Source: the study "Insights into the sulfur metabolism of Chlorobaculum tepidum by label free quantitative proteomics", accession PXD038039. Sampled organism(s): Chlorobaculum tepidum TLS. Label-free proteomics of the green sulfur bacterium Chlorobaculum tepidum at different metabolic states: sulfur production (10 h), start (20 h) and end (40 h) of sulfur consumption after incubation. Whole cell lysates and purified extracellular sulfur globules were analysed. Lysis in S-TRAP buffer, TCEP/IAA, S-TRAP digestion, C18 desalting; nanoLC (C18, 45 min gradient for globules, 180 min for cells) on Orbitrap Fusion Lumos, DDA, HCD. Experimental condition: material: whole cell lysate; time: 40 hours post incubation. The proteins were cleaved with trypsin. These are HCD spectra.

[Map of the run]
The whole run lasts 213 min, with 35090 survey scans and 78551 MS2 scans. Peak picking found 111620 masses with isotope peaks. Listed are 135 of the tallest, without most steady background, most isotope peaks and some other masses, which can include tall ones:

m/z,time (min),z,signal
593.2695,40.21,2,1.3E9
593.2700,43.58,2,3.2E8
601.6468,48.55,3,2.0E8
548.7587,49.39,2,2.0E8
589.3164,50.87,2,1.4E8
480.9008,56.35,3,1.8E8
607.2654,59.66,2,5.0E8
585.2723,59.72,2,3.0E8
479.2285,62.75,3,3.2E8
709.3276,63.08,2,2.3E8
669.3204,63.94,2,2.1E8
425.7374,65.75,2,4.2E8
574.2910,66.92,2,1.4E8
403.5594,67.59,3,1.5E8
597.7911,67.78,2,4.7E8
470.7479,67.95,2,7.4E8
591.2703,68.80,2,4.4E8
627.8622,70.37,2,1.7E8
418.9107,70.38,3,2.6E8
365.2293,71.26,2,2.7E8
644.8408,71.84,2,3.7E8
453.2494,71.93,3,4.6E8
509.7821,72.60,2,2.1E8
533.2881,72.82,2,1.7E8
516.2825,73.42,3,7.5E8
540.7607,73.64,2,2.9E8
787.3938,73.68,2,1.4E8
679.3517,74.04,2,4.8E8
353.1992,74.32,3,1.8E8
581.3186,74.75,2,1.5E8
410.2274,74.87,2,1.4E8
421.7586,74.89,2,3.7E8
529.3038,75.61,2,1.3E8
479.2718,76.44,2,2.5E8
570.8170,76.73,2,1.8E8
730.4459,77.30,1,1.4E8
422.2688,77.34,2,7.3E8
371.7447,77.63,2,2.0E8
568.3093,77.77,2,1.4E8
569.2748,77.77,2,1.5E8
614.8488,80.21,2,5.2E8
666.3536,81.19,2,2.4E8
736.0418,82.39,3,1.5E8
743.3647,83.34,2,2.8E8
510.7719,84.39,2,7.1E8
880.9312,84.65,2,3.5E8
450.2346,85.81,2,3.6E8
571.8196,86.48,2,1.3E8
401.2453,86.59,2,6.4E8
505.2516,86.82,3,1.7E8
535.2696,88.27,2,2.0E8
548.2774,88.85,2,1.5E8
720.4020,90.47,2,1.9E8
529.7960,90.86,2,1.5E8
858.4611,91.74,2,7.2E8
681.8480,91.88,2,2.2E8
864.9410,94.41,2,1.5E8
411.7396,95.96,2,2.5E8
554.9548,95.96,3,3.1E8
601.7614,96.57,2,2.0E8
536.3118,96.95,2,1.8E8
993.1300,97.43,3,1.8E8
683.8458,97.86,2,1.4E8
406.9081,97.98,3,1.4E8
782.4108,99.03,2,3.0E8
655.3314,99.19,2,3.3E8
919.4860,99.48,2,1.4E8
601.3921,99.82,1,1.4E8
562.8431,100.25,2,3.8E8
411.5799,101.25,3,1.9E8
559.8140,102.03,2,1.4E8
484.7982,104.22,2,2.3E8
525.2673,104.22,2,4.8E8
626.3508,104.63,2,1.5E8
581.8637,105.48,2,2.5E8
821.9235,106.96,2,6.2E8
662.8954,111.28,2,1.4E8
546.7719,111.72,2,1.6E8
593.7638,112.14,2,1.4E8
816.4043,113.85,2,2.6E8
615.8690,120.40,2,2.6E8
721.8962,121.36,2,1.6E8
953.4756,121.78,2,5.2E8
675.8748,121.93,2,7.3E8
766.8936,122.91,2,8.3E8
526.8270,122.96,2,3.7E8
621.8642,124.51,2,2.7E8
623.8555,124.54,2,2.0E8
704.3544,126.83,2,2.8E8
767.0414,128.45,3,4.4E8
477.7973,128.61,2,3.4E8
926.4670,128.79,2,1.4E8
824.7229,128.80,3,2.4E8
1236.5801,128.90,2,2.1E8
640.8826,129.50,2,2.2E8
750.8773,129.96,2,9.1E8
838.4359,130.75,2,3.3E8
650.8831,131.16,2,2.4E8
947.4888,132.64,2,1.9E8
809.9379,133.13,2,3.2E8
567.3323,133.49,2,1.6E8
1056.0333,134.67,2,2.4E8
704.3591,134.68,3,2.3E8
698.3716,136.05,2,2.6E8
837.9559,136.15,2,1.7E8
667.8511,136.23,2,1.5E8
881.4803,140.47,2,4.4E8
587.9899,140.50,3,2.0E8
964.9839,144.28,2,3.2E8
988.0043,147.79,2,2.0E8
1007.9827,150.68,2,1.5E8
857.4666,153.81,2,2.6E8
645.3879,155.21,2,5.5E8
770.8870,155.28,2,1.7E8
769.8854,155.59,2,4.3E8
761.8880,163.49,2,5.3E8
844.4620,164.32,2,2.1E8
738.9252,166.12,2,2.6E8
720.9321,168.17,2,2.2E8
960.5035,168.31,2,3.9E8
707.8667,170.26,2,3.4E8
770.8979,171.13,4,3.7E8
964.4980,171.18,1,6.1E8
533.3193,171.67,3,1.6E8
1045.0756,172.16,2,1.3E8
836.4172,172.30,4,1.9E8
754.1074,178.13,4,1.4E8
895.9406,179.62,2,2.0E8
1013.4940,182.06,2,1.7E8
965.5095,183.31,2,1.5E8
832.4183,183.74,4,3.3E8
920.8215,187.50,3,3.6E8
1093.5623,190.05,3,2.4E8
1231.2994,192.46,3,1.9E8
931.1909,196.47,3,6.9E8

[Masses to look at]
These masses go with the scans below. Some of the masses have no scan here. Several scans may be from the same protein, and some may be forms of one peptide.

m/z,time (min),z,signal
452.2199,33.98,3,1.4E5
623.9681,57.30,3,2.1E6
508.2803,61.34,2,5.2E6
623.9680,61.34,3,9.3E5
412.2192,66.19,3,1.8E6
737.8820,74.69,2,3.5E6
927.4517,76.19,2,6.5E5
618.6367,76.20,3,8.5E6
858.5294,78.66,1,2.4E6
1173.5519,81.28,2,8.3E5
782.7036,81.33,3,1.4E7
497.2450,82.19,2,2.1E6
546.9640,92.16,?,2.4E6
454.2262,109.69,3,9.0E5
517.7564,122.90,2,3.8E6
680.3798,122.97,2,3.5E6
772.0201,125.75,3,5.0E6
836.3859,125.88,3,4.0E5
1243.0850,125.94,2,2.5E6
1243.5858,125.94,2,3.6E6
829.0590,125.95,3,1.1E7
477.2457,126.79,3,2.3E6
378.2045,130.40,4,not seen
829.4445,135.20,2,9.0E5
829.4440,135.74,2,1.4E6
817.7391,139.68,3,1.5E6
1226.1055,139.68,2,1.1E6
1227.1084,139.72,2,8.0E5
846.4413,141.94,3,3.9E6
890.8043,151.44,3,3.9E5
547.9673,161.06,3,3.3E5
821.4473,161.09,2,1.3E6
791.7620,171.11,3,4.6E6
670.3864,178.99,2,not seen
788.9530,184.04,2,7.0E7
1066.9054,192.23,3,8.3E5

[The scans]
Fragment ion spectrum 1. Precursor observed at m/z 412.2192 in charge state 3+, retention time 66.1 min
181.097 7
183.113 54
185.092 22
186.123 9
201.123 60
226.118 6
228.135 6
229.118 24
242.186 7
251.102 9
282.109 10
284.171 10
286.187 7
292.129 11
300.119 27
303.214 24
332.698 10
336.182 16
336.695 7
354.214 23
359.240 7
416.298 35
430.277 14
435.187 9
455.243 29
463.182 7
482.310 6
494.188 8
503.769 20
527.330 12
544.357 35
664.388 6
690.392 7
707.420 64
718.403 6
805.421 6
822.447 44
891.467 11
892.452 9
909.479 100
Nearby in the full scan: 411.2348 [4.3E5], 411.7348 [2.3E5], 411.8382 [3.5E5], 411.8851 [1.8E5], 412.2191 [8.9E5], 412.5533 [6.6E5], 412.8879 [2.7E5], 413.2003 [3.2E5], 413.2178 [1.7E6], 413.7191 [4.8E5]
First choice: LDPSDYQIKR - 99%
From: Multidrug resistance protein A (emrA, Q8KG63)
Fragment annotation:
* 185.092 = internal PS
* 201.123 = a2
* 229.118 = b2
* 242.186 = internal IK
* 282.109 = internal DPS-H2O
* 286.187 = y2-NH3
* 292.129 = internal YQ
* 300.119 = internal DPS
* 303.214 = y2
* 336.182 = y8^3+
* 354.214 = y5^2+
* 416.298 = y3
* 455.243 = y7^2+
* 463.182 = internal PSDY
* 494.188 = internal SDYQ
* 503.769 = y8^2+
* 527.330 = y4-NH3
* 544.357 = y4
* 690.392 = y5-NH3
* 707.420 = y5
* 805.421 = y6-NH3
* 822.447 = y6
* 891.467 = y7-H2O
* 892.452 = y7-NH3
* 909.479 = y7

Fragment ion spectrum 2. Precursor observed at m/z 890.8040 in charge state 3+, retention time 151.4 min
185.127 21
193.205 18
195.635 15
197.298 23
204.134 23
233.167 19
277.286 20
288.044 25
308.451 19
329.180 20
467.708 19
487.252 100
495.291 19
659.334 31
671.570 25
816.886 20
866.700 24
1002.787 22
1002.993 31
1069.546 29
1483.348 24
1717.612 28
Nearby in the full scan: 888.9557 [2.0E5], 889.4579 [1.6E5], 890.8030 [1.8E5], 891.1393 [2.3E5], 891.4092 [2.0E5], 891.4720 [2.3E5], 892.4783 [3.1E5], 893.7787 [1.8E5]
First choice: LAEAELKNAELQLSWTTITAPADGK - 60%; alternatively another sequence or form - 40%
From: Multidrug resistance protein A (emrA, Q8KG63), if the peptide is right
Fragment annotation:
* 185.127 = b2
* 204.134 = y2
* 329.180 = internal QLS
* 487.252 = y5
* 659.334 = y7
* 1069.546 = b10

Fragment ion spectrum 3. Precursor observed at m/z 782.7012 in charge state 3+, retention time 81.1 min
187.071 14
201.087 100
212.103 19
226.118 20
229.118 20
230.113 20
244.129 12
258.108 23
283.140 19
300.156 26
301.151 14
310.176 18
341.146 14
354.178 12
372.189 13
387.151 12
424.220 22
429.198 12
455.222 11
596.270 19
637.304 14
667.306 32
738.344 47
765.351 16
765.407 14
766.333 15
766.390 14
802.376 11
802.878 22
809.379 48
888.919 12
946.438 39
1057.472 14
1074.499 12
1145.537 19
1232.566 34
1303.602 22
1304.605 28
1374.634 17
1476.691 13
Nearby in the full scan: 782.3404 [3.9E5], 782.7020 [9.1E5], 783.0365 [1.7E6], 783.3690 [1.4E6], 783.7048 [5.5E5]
First choice: AELDAATAGATAASAQHAAAGDNYK - 99%
From: Multidrug resistance protein A (emrA, Q8KG63)
Fragment annotation:
* 187.071 = internal DA
* 201.087 = b2
* 212.103 = internal TAG-H2O
* 226.118 = internal AAT-H2O
* 229.118 = internal LD
* 230.113 = internal TAG
* 244.129 = internal AAT
* 258.108 = internal DAA
* 300.156 = internal LDA
* 301.151 = internal ATAG
* 310.176 = y2
* 424.220 = y3
* 429.198 = b4
* 596.270 = y5
* 667.306 = y6
* 738.344 = y7
* 765.351 = y16-NH3^2+
* 802.376 = y17^2+
* 809.379 = y8
* 946.438 = y9
* 1057.472 = y10-NH3
* 1074.499 = y10
* 1145.537 = y11
* 1232.566 = y12
* 1303.602 = y13
* 1304.605 = y13 iso1
* 1374.634 = y14

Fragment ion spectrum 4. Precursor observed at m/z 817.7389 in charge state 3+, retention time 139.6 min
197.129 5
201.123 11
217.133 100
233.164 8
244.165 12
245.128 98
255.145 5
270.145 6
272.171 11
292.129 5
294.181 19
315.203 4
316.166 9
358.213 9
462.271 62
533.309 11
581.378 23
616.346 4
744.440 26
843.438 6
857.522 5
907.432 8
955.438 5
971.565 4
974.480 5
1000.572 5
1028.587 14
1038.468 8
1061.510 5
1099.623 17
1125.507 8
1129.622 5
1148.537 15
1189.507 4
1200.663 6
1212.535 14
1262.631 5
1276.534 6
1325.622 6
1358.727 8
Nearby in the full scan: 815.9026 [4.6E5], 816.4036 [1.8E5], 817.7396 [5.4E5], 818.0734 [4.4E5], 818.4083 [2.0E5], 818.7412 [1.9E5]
First choice: SLSYEETDDAQIAGNIYPVIPR - 90%
From: Multidrug resistance protein A (emrA, Q8KG63)
Fragment annotation:
* 201.123 = b2
* 255.145 = y2-NH3
* 270.145 = b3-H2O
* 272.171 = y2
* 581.378 = y5
* 744.440 = y6
* 857.522 = y7
* 971.565 = y8
* 1028.587 = y9
* 1099.623 = y10

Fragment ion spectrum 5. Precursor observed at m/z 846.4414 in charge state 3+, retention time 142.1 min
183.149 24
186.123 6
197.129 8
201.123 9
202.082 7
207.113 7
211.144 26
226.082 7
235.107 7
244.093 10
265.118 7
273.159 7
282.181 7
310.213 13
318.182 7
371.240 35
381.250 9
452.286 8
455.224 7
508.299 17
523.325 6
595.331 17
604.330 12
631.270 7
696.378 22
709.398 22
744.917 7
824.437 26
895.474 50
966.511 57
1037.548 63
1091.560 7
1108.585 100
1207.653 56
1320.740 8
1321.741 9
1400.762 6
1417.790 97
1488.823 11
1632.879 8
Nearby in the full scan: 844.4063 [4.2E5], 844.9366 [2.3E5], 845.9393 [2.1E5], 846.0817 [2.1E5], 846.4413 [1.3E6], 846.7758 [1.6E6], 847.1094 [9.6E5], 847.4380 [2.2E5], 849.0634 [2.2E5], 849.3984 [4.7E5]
First choice: GLFSNESGLGSAPIVAAAAQTSHPVR - 99%
From: Sodium:alanine symporter family protein (CT0822, Q8KE68)
Fragment annotation:
* 183.149 = internal PI-CO
* 186.123 = y3^2+
* 197.129 = internal PV
* 202.082 = internal SN
* 207.113 = internal FS-CO
* 211.144 = internal PI
* 226.082 = internal NE-H2O
* 235.107 = internal FS
* 244.093 = internal NE
* 282.181 = internal API
* 310.213 = internal PIV
* 318.182 = b3
* 371.240 = y3
* 381.250 = internal APIV
* 452.286 = internal PIVAA
* 508.299 = y4
* 523.325 = internal PIVAAA
* 595.331 = y5
* 604.330 = y12^2+
* 631.270 = b6-NH3
* 696.378 = y6
* 709.398 = y14^2+
* 744.917 = y15^2+
* 824.437 = y7
* 895.474 = y8
* 966.511 = y9
* 1037.548 = y10
* 1091.560 = y11-NH3
* 1108.585 = y11
* 1207.653 = y12
* 1320.740 = y13
* 1321.741 = y13 iso1
* 1400.762 = y14-NH3
* 1417.790 = y14
* 1488.823 = y15
* 1632.879 = y17

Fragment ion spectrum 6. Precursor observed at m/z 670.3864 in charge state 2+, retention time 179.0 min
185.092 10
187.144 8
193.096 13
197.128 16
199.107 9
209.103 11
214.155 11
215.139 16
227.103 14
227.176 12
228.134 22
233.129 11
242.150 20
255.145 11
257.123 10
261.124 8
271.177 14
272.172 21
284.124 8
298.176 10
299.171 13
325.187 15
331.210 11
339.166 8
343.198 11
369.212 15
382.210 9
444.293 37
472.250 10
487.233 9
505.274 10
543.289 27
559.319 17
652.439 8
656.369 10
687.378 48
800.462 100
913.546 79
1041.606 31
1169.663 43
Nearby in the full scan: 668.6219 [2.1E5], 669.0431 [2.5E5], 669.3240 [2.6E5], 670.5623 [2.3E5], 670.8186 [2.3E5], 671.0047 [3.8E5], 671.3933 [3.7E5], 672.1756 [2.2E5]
First choice: not identified

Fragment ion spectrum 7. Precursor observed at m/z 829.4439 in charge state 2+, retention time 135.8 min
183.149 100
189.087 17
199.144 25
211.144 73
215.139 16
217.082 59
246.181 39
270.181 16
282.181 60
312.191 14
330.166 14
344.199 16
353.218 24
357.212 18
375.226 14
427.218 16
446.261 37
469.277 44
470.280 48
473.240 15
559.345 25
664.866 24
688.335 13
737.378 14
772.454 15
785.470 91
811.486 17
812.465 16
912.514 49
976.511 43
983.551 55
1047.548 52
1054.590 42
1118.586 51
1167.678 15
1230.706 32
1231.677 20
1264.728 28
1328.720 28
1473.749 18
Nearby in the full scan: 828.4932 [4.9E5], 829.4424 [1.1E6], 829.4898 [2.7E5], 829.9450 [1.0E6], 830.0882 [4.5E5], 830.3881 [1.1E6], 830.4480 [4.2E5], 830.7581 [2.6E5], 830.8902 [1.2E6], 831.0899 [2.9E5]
First choice: TDLPLAAGM(+15.99)NVIAEVK - 99%
From: Multidrug resistance protein A (emrA, Q8KG63)
Fragment annotation:
* 189.087 = a2
* 217.082 = b2
* 246.181 = y2
* 282.181 = internal PLA
* 330.166 = b3
* 353.218 = internal PLAA
* 357.212 = y3-H2O
* 375.226 = y3
* 427.218 = b4
* 446.261 = y4
* 559.345 = y5
* 664.866 = y13^2+
* 772.454 = y7
* 912.514 = y9-CH4SO
* 976.511 = y9
* 983.551 = y10-CH4SO
* 1047.548 = y10
* 1054.590 = y11-CH4SO
* 1118.586 = y11
* 1167.678 = y12-CH4SO
* 1231.677 = y12
* 1264.728 = y13-CH4SO
* 1328.720 = y13

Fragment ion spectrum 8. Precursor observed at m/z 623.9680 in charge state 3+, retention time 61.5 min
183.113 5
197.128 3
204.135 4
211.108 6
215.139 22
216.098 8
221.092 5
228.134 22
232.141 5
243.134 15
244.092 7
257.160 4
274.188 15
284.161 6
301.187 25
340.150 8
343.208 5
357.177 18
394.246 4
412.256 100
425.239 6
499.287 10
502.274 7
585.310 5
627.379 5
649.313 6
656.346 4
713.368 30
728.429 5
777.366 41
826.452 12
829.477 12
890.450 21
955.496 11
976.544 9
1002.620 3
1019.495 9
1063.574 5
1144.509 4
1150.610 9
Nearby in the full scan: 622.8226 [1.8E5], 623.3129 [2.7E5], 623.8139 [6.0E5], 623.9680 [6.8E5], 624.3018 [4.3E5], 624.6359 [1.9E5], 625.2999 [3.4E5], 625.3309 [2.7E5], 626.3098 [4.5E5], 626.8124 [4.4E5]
First choice: LENTDM(+15.99)SSFTTKPTPGK - 99%
From: Polysulfide reductase, subunit B, putative (CT2241, Q8KAC2)
Fragment annotation:
* 204.135 = y2
* 215.139 = a2
* 243.134 = b2
* 284.161 = y3-NH3
* 301.187 = y3
* 340.150 = b3-NH3
* 357.177 = b3
* 499.287 = y5
* 627.379 = y6
* 728.429 = y7
* 829.477 = y8
* 976.544 = y9
* 1063.574 = y10
* 1150.610 = y11

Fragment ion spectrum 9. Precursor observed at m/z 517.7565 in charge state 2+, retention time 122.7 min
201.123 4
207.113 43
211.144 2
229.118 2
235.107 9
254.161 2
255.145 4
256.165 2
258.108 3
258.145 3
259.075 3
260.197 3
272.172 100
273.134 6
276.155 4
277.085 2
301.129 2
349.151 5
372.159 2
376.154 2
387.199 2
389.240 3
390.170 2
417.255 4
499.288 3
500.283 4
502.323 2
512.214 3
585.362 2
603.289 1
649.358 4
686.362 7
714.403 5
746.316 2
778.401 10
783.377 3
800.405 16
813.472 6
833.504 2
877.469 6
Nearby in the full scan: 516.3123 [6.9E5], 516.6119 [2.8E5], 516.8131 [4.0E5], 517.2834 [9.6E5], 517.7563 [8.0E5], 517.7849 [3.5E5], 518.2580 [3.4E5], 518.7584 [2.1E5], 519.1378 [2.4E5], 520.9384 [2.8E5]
First choice: SFNWLDPR - 99%
From: Polysulfide reductase, subunit B, putative (CT2241, Q8KAC2)
Fragment annotation:
* 201.123 = internal LD-CO
* 207.113 = a2
* 229.118 = internal LD
* 235.107 = b2
* 254.161 = y2-H2O
* 255.145 = y2-NH3
* 272.172 = y2
* 273.134 = internal NW-CO
* 301.129 = internal NW
* 349.151 = b3
* 387.199 = y3
* 500.283 = y4
* 686.362 = y5
* 746.316 = b6-NH3
* 783.377 = y6-NH3
* 800.405 = y6

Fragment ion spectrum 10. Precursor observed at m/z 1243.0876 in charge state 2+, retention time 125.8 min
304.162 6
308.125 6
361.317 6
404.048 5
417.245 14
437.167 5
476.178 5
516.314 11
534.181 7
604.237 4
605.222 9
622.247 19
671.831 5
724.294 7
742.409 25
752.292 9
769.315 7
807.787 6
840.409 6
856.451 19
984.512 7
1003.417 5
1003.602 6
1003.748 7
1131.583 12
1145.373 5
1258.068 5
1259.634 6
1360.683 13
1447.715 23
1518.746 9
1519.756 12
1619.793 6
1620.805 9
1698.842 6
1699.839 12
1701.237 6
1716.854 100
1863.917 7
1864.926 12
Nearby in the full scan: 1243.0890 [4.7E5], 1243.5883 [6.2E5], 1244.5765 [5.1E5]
First choice: SGYENAFPTASTQFQNPEVLER - 99%
From: Polysulfide reductase, subunit B, putative (CT2241, Q8KAC2)
Fragment annotation:
* 304.162 = y2
* 308.125 = b3
* 417.245 = y3
* 437.167 = b4
* 516.314 = y4
* 534.181 = b5-NH3
* 604.237 = b6-H2O
* 605.222 = b6-NH3
* 622.247 = b6
* 742.409 = y6
* 752.292 = b7-NH3
* 769.315 = b7
* 856.451 = y7
* 984.512 = y8
* 1131.583 = y9
* 1259.634 = y10
* 1360.683 = y11
* 1447.715 = y12
* 1518.746 = y13
* 1519.756 = y13 iso1
* 1619.793 = y14
* 1620.805 = y14 iso1
* 1698.842 = y15-H2O
* 1699.839 = y15-NH3
* 1716.854 = y15
* 1863.917 = y16
* 1864.926 = y16 iso1

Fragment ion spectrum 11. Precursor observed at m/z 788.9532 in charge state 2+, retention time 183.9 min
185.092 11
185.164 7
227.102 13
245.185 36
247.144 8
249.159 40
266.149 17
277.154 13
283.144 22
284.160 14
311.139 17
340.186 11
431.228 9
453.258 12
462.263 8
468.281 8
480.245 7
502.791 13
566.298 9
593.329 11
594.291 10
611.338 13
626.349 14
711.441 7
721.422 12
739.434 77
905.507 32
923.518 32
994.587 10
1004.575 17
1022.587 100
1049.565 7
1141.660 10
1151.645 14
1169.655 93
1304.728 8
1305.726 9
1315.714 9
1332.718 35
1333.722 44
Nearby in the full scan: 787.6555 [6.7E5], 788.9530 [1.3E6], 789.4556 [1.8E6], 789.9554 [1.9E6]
First choice: KPELGTLPSVFYII - 99%
From: Polysulfide reductase, subunit B, putative (CT2241, Q8KAC2)
Fragment annotation:
* 185.092 = internal PS
* 227.102 = internal PE
* 245.185 = y2
* 247.144 = internal VF
* 249.159 = internal YI-CO
* 266.149 = internal PSV-H2O
* 277.154 = internal YI
* 283.144 = internal FY-CO
* 284.160 = internal PSV
* 311.139 = internal FY
* 340.186 = internal PEL
* 431.228 = internal PSVF
* 453.258 = b9-H2O^2+
* 462.263 = b9^2+
* 468.281 = b4
* 502.791 = b10-H2O^2+
* 594.291 = internal PSVFY
* 611.338 = internal PELGTL
* 626.349 = b6
* 711.441 = a7
* 721.422 = b7-H2O
* 739.434 = b7
* 905.507 = b9-H2O
* 923.518 = b9
* 994.587 = a10
* 1004.575 = b10-H2O
* 1022.587 = b10
* 1141.660 = a11
* 1151.645 = b11-H2O
* 1169.655 = b11
* 1304.728 = a12
* 1305.726 = a12 iso1
* 1332.718 = b12
* 1333.722 = b12 iso1

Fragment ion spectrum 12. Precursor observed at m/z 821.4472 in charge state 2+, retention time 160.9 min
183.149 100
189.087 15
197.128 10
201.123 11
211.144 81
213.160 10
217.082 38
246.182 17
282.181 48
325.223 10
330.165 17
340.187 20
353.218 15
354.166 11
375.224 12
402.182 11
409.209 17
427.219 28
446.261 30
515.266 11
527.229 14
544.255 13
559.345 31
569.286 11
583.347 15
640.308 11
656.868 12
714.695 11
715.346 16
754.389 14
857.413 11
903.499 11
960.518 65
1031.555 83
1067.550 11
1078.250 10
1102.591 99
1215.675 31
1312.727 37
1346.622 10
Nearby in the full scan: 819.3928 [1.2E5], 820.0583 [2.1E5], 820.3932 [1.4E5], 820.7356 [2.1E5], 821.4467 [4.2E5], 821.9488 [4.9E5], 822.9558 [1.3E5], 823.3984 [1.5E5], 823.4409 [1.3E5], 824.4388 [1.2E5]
Against scan 7, this peptide measures about 15.99 Da lighter. Recurring here: scan 7's b2, b3, b4, y2, y3, y4 and y5. Moved by the same mass: scan 7's y9 to 960.518, y10 to 1031.555, y11 to 1102.591, y12 to 1215.675, y13 to 1312.727.
First choice: TDLPLAAGMNVIAEVK - 99%
From: Multidrug resistance protein A (emrA, Q8KG63)
Fragment annotation:
* 183.149 = internal LP-CO
* 189.087 = a2
* 211.144 = internal LP
* 213.160 = internal VI
* 217.082 = b2
* 246.182 = y2
* 282.181 = internal PLA
* 330.165 = b3
* 353.218 = internal PLAA
* 375.224 = y3
* 402.182 = internal GMNV
* 409.209 = b4-H2O
* 427.219 = b4
* 446.261 = y4
* 559.345 = y5
* 656.868 = y13^2+
* 903.499 = y8
* 960.518 = y9
* 1031.555 = y10
* 1102.591 = y11
* 1215.675 = y12
* 1312.727 = y13

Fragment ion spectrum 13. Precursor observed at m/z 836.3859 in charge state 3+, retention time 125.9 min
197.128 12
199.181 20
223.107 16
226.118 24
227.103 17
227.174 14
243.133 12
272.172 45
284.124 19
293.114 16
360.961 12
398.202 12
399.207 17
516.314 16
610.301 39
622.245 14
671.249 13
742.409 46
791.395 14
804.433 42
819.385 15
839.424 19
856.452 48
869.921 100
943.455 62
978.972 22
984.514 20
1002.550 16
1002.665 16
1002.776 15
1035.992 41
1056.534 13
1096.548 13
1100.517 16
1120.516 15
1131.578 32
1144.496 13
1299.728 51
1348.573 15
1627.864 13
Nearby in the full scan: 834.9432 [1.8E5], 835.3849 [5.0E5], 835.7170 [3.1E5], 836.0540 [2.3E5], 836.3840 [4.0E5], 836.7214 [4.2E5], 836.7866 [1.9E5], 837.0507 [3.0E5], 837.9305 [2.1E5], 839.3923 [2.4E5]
First choice: none found

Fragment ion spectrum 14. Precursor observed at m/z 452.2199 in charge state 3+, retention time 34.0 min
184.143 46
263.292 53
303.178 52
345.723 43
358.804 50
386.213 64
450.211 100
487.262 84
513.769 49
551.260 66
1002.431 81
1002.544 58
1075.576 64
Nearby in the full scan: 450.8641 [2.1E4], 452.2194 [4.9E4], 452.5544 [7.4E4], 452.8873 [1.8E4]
First choice: KM(+15.99)LATNETM(+15.99)QR - 90%
From: Polysulfide reductase, subunit B, putative (CT2241, Q8KAC2)
Fragment annotation:
* 303.178 = y2
* 386.213 = y3-CH4SO
* 450.211 = y3
* 487.262 = y4-CH4SO
* 551.260 = y4

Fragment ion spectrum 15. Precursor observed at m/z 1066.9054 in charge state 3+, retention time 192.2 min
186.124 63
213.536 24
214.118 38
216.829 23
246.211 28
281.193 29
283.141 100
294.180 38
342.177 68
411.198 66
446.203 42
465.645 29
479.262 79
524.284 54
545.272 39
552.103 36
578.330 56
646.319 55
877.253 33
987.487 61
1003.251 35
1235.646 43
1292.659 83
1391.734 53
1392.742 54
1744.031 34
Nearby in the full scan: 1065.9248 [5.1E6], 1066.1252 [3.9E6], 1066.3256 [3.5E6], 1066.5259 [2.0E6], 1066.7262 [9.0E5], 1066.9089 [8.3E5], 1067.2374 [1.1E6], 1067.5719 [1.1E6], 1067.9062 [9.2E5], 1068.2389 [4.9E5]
First choice: NVQPGQYVTPGQQLIAIVGSGDLWVVANFK - 90%
From: Multidrug resistance protein A (emrA, Q8KG63)
Fragment annotation:
* 186.124 = a2
* 214.118 = b2
* 283.141 = internal QPG
* 294.180 = y2
* 342.177 = b3
* 411.198 = internal QPGQ
* 446.203 = internal PGQY
* 479.262 = y4
* 524.284 = internal PGQQL
* 545.272 = internal PGQYV
* 578.330 = y5
* 646.319 = internal PGQYVT
* 987.487 = b9
* 1235.646 = y11
* 1292.659 = y12
* 1391.734 = y13
* 1392.742 = y13 iso1

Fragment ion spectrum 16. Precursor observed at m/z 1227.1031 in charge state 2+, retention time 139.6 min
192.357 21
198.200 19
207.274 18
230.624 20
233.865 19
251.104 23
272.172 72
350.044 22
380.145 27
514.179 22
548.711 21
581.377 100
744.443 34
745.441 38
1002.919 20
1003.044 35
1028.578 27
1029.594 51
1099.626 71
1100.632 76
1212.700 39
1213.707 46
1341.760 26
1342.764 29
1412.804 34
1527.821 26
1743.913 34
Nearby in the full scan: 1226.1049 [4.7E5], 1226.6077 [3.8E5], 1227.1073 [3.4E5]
First choice: SLSYEETDDAQ(+0.98)IAGNIYPVIPR as its M+1 isotope - 90%
From: Multidrug resistance protein A (emrA, Q8KG63)
Fragment annotation:
* 251.104 = internal SY
* 272.172 = y2
* 380.145 = internal SYE
* 581.377 = y5
* 744.443 = y6
* 745.441 = y6 iso1
* 1028.578 = y9
* 1099.626 = y10
* 1100.632 = y10 iso1
* 1212.700 = y11
* 1213.707 = y11 iso1
* 1341.760 = y12
* 1342.764 = y12 iso1
* 1412.804 = y13
* 1527.821 = y14
* 1743.913 = y16

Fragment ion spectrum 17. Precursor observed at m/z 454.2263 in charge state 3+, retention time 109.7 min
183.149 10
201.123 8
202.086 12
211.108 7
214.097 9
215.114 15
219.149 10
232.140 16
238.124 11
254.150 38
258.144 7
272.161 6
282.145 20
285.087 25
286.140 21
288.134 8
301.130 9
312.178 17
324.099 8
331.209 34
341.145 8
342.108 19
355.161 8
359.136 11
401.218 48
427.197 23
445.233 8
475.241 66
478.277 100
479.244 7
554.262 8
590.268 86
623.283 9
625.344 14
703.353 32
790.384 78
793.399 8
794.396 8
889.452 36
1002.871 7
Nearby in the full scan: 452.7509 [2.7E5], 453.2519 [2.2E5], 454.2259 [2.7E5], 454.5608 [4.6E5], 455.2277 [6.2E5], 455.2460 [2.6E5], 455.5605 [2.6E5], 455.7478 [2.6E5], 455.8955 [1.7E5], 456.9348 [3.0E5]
First choice: WDGIVSIDYHR - 99%
From: Polysulfide reductase, subunit B, putative (CT2241, Q8KAC2)
Fragment annotation:
* 238.124 = y3^2+
* 286.140 = internal DGI
* 312.178 = y2
* 359.136 = b3
* 445.233 = y7^2+
* 475.241 = y3
* 590.268 = y4
* 703.353 = y5
* 790.384 = y6
* 889.452 = y7

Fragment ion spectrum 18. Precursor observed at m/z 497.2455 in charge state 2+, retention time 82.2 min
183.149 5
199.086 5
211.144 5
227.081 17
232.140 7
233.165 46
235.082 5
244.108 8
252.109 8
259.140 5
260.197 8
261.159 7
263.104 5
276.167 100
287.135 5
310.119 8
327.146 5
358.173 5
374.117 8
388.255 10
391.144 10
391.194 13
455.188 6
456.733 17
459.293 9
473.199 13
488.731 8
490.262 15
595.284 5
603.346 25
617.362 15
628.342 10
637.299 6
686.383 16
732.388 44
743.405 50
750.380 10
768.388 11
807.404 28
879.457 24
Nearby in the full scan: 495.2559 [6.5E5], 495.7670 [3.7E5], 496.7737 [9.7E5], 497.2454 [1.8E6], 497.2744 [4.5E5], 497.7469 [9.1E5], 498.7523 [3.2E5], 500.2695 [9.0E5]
First choice: WGM(+15.99)LVDTR - 99%
From: Polysulfide reductase, subunit B, putative (CT2241, Q8KAC2)
Fragment annotation:
* 244.108 = b2
* 259.140 = y2-NH3
* 276.167 = y2
* 327.146 = b3-CH4SO
* 391.144 = b3
* 391.194 = y3
* 488.731 = precursor-NH3^2+
* 490.262 = y4
* 603.346 = y5
* 686.383 = y6-CH4SO
* 743.405 = y7-CH4SO
* 750.380 = y6
* 807.404 = y7
Further peaks fit a co-eluting peptide: IFDSAAGAIK (2+), giving y2 260.197, b2 261.159, y4 388.255, y5 459.293, y7 617.362, y8 732.388, y9 879.457

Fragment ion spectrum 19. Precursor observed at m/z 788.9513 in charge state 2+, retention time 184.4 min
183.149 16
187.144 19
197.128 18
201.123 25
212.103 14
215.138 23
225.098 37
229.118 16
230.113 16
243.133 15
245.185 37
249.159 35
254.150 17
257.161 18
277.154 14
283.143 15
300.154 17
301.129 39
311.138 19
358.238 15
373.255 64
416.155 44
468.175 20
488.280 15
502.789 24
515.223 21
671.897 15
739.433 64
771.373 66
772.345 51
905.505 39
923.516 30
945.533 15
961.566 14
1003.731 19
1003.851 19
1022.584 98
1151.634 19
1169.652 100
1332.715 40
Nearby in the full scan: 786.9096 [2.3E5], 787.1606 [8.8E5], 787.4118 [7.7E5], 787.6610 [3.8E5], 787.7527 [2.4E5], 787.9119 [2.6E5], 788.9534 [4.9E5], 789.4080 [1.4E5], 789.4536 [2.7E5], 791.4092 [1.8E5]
The same precursor as scan 11. Shared peaks include that scan's b7, b9, b10, b11, b12 and y2.
First choice: KPELGTLPSVFYII - 90%
From: Polysulfide reductase, subunit B, putative (CT2241, Q8KAC2)
Fragment annotation:
* 245.185 = y2
* 300.154 = internal ELG
* 502.789 = b10-H2O^2+
* 739.433 = b7
* 905.505 = b9-H2O
* 923.516 = b9
* 1022.584 = b10
* 1151.634 = b11-H2O
* 1169.652 = b11
* 1332.715 = b12

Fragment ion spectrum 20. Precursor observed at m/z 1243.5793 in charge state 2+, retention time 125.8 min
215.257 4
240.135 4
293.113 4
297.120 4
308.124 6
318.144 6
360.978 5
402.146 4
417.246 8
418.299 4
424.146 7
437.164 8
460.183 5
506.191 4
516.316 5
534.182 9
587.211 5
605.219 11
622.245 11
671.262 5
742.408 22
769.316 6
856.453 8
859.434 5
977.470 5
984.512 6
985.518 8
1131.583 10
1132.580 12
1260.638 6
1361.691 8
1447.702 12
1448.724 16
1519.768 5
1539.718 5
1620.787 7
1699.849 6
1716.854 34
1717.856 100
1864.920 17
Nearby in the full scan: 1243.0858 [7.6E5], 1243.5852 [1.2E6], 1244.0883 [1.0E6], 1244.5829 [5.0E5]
Relative to scan 10, this peptide measures about 0.98 Da heavier. Recurring here: that scan's b6, b7, y3, y4, y6, y7, y8 and y9. Moved by the same mass: that scan's y10 to 1260.638, y11 to 1361.691, y12 to 1448.724, y14 to 1620.787, y15 to 1717.856.
First choice: SGYENAFPTASTQ(+0.98)FQNPEVLER - 95%
From: Polysulfide reductase, subunit B, putative (CT2241, Q8KAC2)
Fragment annotation:
* 293.113 = internal YE
* 308.124 = b3
* 417.246 = y3
* 437.164 = b4
* 516.316 = y4
* 534.182 = b5-NH3
* 605.219 = b6-NH3
* 622.245 = b6
* 742.408 = y6
* 769.316 = b7
* 856.453 = y7
* 859.434 = y15^2+
* 984.512 = y8
* 1131.583 = y9
* 1132.580 = y9 iso1
* 1260.638 = y10
* 1361.691 = y11
* 1448.724 = y12
* 1519.768 = y13
* 1620.787 = y14
* 1699.849 = y15-H2O
* 1717.856 = y15
* 1864.920 = y16

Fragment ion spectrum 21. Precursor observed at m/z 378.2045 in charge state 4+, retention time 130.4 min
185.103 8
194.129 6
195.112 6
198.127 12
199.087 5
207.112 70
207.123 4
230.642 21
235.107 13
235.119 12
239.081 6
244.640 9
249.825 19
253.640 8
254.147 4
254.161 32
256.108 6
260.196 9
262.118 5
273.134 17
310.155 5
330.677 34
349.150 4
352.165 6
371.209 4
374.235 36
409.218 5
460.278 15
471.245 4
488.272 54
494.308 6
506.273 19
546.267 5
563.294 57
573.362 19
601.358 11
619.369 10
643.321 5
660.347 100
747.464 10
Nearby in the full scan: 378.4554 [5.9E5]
Compared with scan 9, the neutral mass is about 475.29 Da heavier. The peaks in common include scan 9's b2 and b3. Moved by the same mass: that scan's y2 to 747.464 (y6 here).
First choice: SFNWLDPRPHIK - 90%
From: Polysulfide reductase, subunit B, putative (CT2241, Q8KAC2)
Fragment annotation:
* 207.112 = a2
* 235.107 = b2
* 249.825 = y6^3+
* 260.196 = y2
* 349.150 = b3
* 374.235 = y6^2+
* 488.272 = internal PRPH
* 494.308 = y4
* 601.358 = internal PRPHI
* 747.464 = y6

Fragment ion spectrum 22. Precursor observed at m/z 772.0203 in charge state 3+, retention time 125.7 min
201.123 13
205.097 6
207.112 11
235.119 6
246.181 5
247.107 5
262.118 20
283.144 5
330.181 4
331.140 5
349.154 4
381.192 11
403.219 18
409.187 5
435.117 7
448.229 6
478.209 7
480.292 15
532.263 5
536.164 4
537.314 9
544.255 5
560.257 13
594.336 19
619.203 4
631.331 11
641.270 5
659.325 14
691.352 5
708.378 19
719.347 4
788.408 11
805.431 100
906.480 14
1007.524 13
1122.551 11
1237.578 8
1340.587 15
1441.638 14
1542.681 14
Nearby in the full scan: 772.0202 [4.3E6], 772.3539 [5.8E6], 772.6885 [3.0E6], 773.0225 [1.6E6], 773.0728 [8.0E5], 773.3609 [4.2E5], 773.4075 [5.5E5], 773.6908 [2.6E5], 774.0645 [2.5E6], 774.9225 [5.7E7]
First choice: no peptide assigned

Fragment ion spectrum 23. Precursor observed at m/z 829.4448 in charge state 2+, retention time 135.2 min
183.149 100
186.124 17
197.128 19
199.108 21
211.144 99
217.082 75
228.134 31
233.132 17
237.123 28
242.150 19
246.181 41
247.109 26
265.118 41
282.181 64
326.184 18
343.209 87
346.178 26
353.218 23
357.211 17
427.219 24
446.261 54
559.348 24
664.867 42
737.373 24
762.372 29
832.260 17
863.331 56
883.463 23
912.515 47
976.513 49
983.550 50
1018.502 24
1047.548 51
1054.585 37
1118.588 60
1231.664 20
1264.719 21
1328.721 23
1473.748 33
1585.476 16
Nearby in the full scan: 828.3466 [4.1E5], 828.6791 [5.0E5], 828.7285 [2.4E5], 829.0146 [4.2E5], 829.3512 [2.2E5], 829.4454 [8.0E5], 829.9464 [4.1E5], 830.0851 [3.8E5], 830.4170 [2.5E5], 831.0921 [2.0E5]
Same precursor as scan 7. The peaks in common include scan 7's y4, y5, y9, y10, y11, y12, y13 and y13^2+.
First choice: TDLPLAAGM(+15.99)NVIAEVK - 99%
From: Multidrug resistance protein A (emrA, Q8KG63)
Fragment annotation:
* 217.082 = b2
* 246.181 = y2
* 282.181 = internal PLA
* 353.218 = internal PLAA
* 357.211 = y3-H2O
* 427.219 = b4
* 446.261 = y4
* 559.348 = y5
* 664.867 = y13^2+
* 912.515 = y9-CH4SO
* 976.513 = y9
* 983.550 = y10-CH4SO
* 1047.548 = y10
* 1054.585 = y11-CH4SO
* 1118.588 = y11
* 1231.664 = y12
* 1264.719 = y13-CH4SO
* 1328.721 = y13

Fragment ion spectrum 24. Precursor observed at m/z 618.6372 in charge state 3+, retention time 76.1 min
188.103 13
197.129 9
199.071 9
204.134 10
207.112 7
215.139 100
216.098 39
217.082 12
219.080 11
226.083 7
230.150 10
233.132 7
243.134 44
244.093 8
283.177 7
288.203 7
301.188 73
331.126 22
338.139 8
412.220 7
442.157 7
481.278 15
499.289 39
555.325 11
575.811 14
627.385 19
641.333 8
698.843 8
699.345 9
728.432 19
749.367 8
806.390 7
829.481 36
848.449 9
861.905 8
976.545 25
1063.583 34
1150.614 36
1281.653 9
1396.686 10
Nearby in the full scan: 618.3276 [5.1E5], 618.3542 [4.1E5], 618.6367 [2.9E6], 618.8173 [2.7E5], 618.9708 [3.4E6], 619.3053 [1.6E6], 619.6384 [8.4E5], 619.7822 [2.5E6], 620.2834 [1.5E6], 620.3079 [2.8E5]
Relative to scan 8, the neutral mass is about 15.99 Da lighter. The peaks in common include that scan's y3, y5, y6, y7, y8, y9, y10 and y11.
First choice: LENTDMSSFTTKPTPGK - 99%
From: Polysulfide reductase, subunit B, putative (CT2241, Q8KAC2)
Fragment annotation:
* 188.103 = internal NT-CO
* 199.071 = internal TD-H2O
* 204.134 = y2
* 215.139 = a2
* 216.098 = internal NT
* 217.082 = internal TD
* 219.080 = internal MS
* 226.083 = internal EN-H2O
* 230.150 = internal TK
* 243.134 = b2
* 244.093 = internal EN
* 283.177 = y3-H2O
* 301.188 = y3
* 331.126 = internal NTD
* 481.278 = y5-H2O
* 499.289 = y5
* 575.811 = y11^2+
* 627.385 = y6
* 641.333 = y12^2+
* 698.843 = y13^2+
* 699.345 = y13^2+ iso1
* 728.432 = y7
* 749.367 = y14^2+
* 806.390 = y15^2+
* 829.481 = y8
* 861.905 = y16-H2O^2+
* 976.545 = y9
* 1063.583 = y10
* 1150.614 = y11
* 1281.653 = y12
* 1396.686 = y13

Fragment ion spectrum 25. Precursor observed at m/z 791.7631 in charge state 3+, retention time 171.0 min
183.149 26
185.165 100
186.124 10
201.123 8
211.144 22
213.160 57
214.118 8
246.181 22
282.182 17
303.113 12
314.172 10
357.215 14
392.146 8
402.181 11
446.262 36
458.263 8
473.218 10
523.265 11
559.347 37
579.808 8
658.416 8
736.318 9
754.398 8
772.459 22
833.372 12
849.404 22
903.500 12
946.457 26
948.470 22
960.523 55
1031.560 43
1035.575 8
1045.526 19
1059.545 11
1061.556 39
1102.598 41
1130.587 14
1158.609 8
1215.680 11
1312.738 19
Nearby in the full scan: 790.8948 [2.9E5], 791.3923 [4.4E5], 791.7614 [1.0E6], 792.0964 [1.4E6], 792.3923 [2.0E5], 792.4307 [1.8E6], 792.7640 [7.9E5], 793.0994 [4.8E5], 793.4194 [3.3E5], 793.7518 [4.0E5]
Against scan 12, this peptide measures about 731.39 Da heavier. The peaks in common include scan 12's y4, y5, y8, y9, y10, y11, y12 and y13. Moved by the same mass: that scan's b2 to 948.470 (b8 here), b3 to 1061.556 (b9 here), b4 to 1158.609 (b10 here).
First choice: IVFDEKTDLPLAAGMNVIAEVK - 99%
From: Multidrug resistance protein A (emrA, Q8KG63)
Fragment annotation:
* 183.149 = internal LP-CO
* 185.165 = a2
* 186.124 = internal NV-CO
* 211.144 = internal LP
* 213.160 = b2
* 214.118 = internal NV
* 246.181 = y2
* 282.182 = internal PLA
* 303.113 = internal GMN
* 314.172 = internal IAE
* 357.215 = y3-H2O
* 392.146 = internal FDE
* 402.181 = internal GMNV
* 446.262 = y4
* 458.263 = internal KTDL
* 559.347 = y5
* 579.808 = b10^2+
* 658.416 = y6
* 772.459 = y7
* 903.500 = y8
* 948.470 = b8
* 960.523 = y9
* 1031.560 = y10
* 1061.556 = b9
* 1102.598 = y11
* 1158.609 = b10
* 1215.680 = y12
* 1312.738 = y13

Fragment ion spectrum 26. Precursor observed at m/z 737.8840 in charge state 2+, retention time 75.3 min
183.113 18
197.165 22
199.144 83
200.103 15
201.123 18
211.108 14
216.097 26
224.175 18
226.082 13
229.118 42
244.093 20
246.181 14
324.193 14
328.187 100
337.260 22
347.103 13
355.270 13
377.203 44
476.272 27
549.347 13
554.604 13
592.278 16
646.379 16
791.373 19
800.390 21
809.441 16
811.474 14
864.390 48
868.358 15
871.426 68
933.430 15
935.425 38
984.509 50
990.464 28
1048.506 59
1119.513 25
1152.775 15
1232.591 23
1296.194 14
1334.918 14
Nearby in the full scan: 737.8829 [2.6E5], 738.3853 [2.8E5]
First choice: VVEVLANDNQM(+15.99)VK - 99%
From: Multidrug resistance protein A (emrA, Q8KG63)
Fragment annotation:
* 199.144 = b2
* 246.181 = y2
* 328.187 = b3
* 800.390 = y7-CH4SO
* 864.390 = y7
* 871.426 = y8-CH4SO
* 935.425 = y8
* 984.509 = y9-CH4SO
* 1048.506 = y9

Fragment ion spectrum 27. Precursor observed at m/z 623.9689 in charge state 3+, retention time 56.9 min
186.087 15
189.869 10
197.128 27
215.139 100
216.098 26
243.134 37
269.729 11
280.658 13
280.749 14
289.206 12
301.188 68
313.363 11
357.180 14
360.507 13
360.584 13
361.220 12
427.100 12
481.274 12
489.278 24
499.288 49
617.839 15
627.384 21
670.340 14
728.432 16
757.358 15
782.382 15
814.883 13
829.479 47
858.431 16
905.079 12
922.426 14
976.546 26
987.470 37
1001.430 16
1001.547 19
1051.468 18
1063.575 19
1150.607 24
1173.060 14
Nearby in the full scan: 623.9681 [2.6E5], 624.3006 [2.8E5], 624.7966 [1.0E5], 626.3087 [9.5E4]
Same precursor as scan 8, but 5 min earlier. Shared peaks include that scan's y3, y5, y6, y7, y8, y9, y10 and y11.
First choice: LENTDM(+15.99)SSFTTKPTPGK - 99%
From: Polysulfide reductase, subunit B, putative (CT2241, Q8KAC2)
Fragment annotation:
* 215.139 = a2
* 216.098 = internal NT
* 243.134 = b2
* 301.188 = y3
* 357.180 = b3
* 481.274 = y5-H2O
* 499.288 = y5
* 627.384 = y6
* 728.432 = y7
* 757.358 = y14^2+
* 829.479 = y8
* 976.546 = y9
* 1063.575 = y10
* 1150.607 = y11

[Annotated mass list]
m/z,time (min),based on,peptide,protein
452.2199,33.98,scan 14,KM(+15.99)LATNETM(+15.99)QR,"Polysulfide reductase, subunit B, putative (Q8KAC2)"
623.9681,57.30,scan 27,LENTDM(+15.99)SSFTTKPTPGK,"Polysulfide reductase, subunit B, putative (Q8KAC2)"
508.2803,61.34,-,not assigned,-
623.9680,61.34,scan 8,LENTDM(+15.99)SSFTTKPTPGK,"Polysulfide reductase, subunit B, putative (Q8KAC2)"
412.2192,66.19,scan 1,LDPSDYQIKR,emrA
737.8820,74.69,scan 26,VVEVLANDNQM(+15.99)VK,emrA
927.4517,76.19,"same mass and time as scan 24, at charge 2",LENTDMSSFTTKPTPGK,"Polysulfide reductase, subunit B, putative (Q8KAC2)"
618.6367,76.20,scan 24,LENTDMSSFTTKPTPGK,"Polysulfide reductase, subunit B, putative (Q8KAC2)"
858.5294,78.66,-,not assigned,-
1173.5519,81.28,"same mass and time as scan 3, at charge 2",AELDAATAGATAASAQHAAAGDNYK,emrA
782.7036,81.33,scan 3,AELDAATAGATAASAQHAAAGDNYK,emrA
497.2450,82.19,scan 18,WGM(+15.99)LVDTR,"Polysulfide reductase, subunit B, putative (Q8KAC2)"
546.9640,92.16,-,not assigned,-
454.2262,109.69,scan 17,WDGIVSIDYHR,"Polysulfide reductase, subunit B, putative (Q8KAC2)"
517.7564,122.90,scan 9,SFNWLDPR,"Polysulfide reductase, subunit B, putative (Q8KAC2)"
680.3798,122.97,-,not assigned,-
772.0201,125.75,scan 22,not assigned,-
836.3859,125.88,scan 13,not assigned,-
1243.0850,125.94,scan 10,SGYENAFPTASTQFQNPEVLER,"Polysulfide reductase, subunit B, putative (Q8KAC2)"
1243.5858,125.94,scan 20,SGYENAFPTASTQ(+0.98)FQNPEVLER,"Polysulfide reductase, subunit B, putative (Q8KAC2)"
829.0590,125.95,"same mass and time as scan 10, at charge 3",SGYENAFPTASTQFQNPEVLER,"Polysulfide reductase, subunit B, putative (Q8KAC2)"
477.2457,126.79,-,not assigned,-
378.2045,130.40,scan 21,SFNWLDPRPHIK,"Polysulfide reductase, subunit B, putative (Q8KAC2)"
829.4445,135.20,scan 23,TDLPLAAGM(+15.99)NVIAEVK,emrA
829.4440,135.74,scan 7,TDLPLAAGM(+15.99)NVIAEVK,emrA
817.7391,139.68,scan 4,SLSYEETDDAQIAGNIYPVIPR,emrA
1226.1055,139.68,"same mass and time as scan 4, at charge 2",SLSYEETDDAQIAGNIYPVIPR,emrA
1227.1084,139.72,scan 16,SLSYEETDDAQ(+0.98)IAGNIYPVIPR as its M+1 isotope,emrA
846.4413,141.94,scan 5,GLFSNESGLGSAPIVAAAAQTSHPVR,Sodium:alanine symporter family protein (Q8KE68)
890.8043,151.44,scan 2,LAEAELKNAELQLSWTTITAPADGK (uncertain),"emrA, if the peptide is right"
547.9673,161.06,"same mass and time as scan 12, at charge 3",TDLPLAAGMNVIAEVK,emrA
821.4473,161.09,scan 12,TDLPLAAGMNVIAEVK,emrA
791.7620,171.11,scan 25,IVFDEKTDLPLAAGMNVIAEVK,emrA
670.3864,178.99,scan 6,not assigned,-
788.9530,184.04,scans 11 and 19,KPELGTLPSVFYII,"Polysulfide reductase, subunit B, putative (Q8KAC2)"
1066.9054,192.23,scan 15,NVQPGQYVTPGQQLIAIVGSGDLWVVANFK,emrA

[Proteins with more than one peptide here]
- Scans 1, 3, 4, 7, 12, 15, 16, 23, 25 and 26: 7 peptides of Multidrug resistance protein A (emrA, Q8KG63). These scans cover residues 49-70, 75-87, 95-104, 154-178, 215-244 and 307-328 of its 330 residues. Scan 2 may belong here too.
- Scans 8, 9, 10, 11, 14, 17, 18, 19, 20, 21, 24 and 27: 8 peptides of Polysulfide reductase, subunit B, putative (CT2241, Q8KAC2). These scans cover residues 32-48, 51-58, 93-114, 141-151, 168-179 and 234-258 of its 258 residues.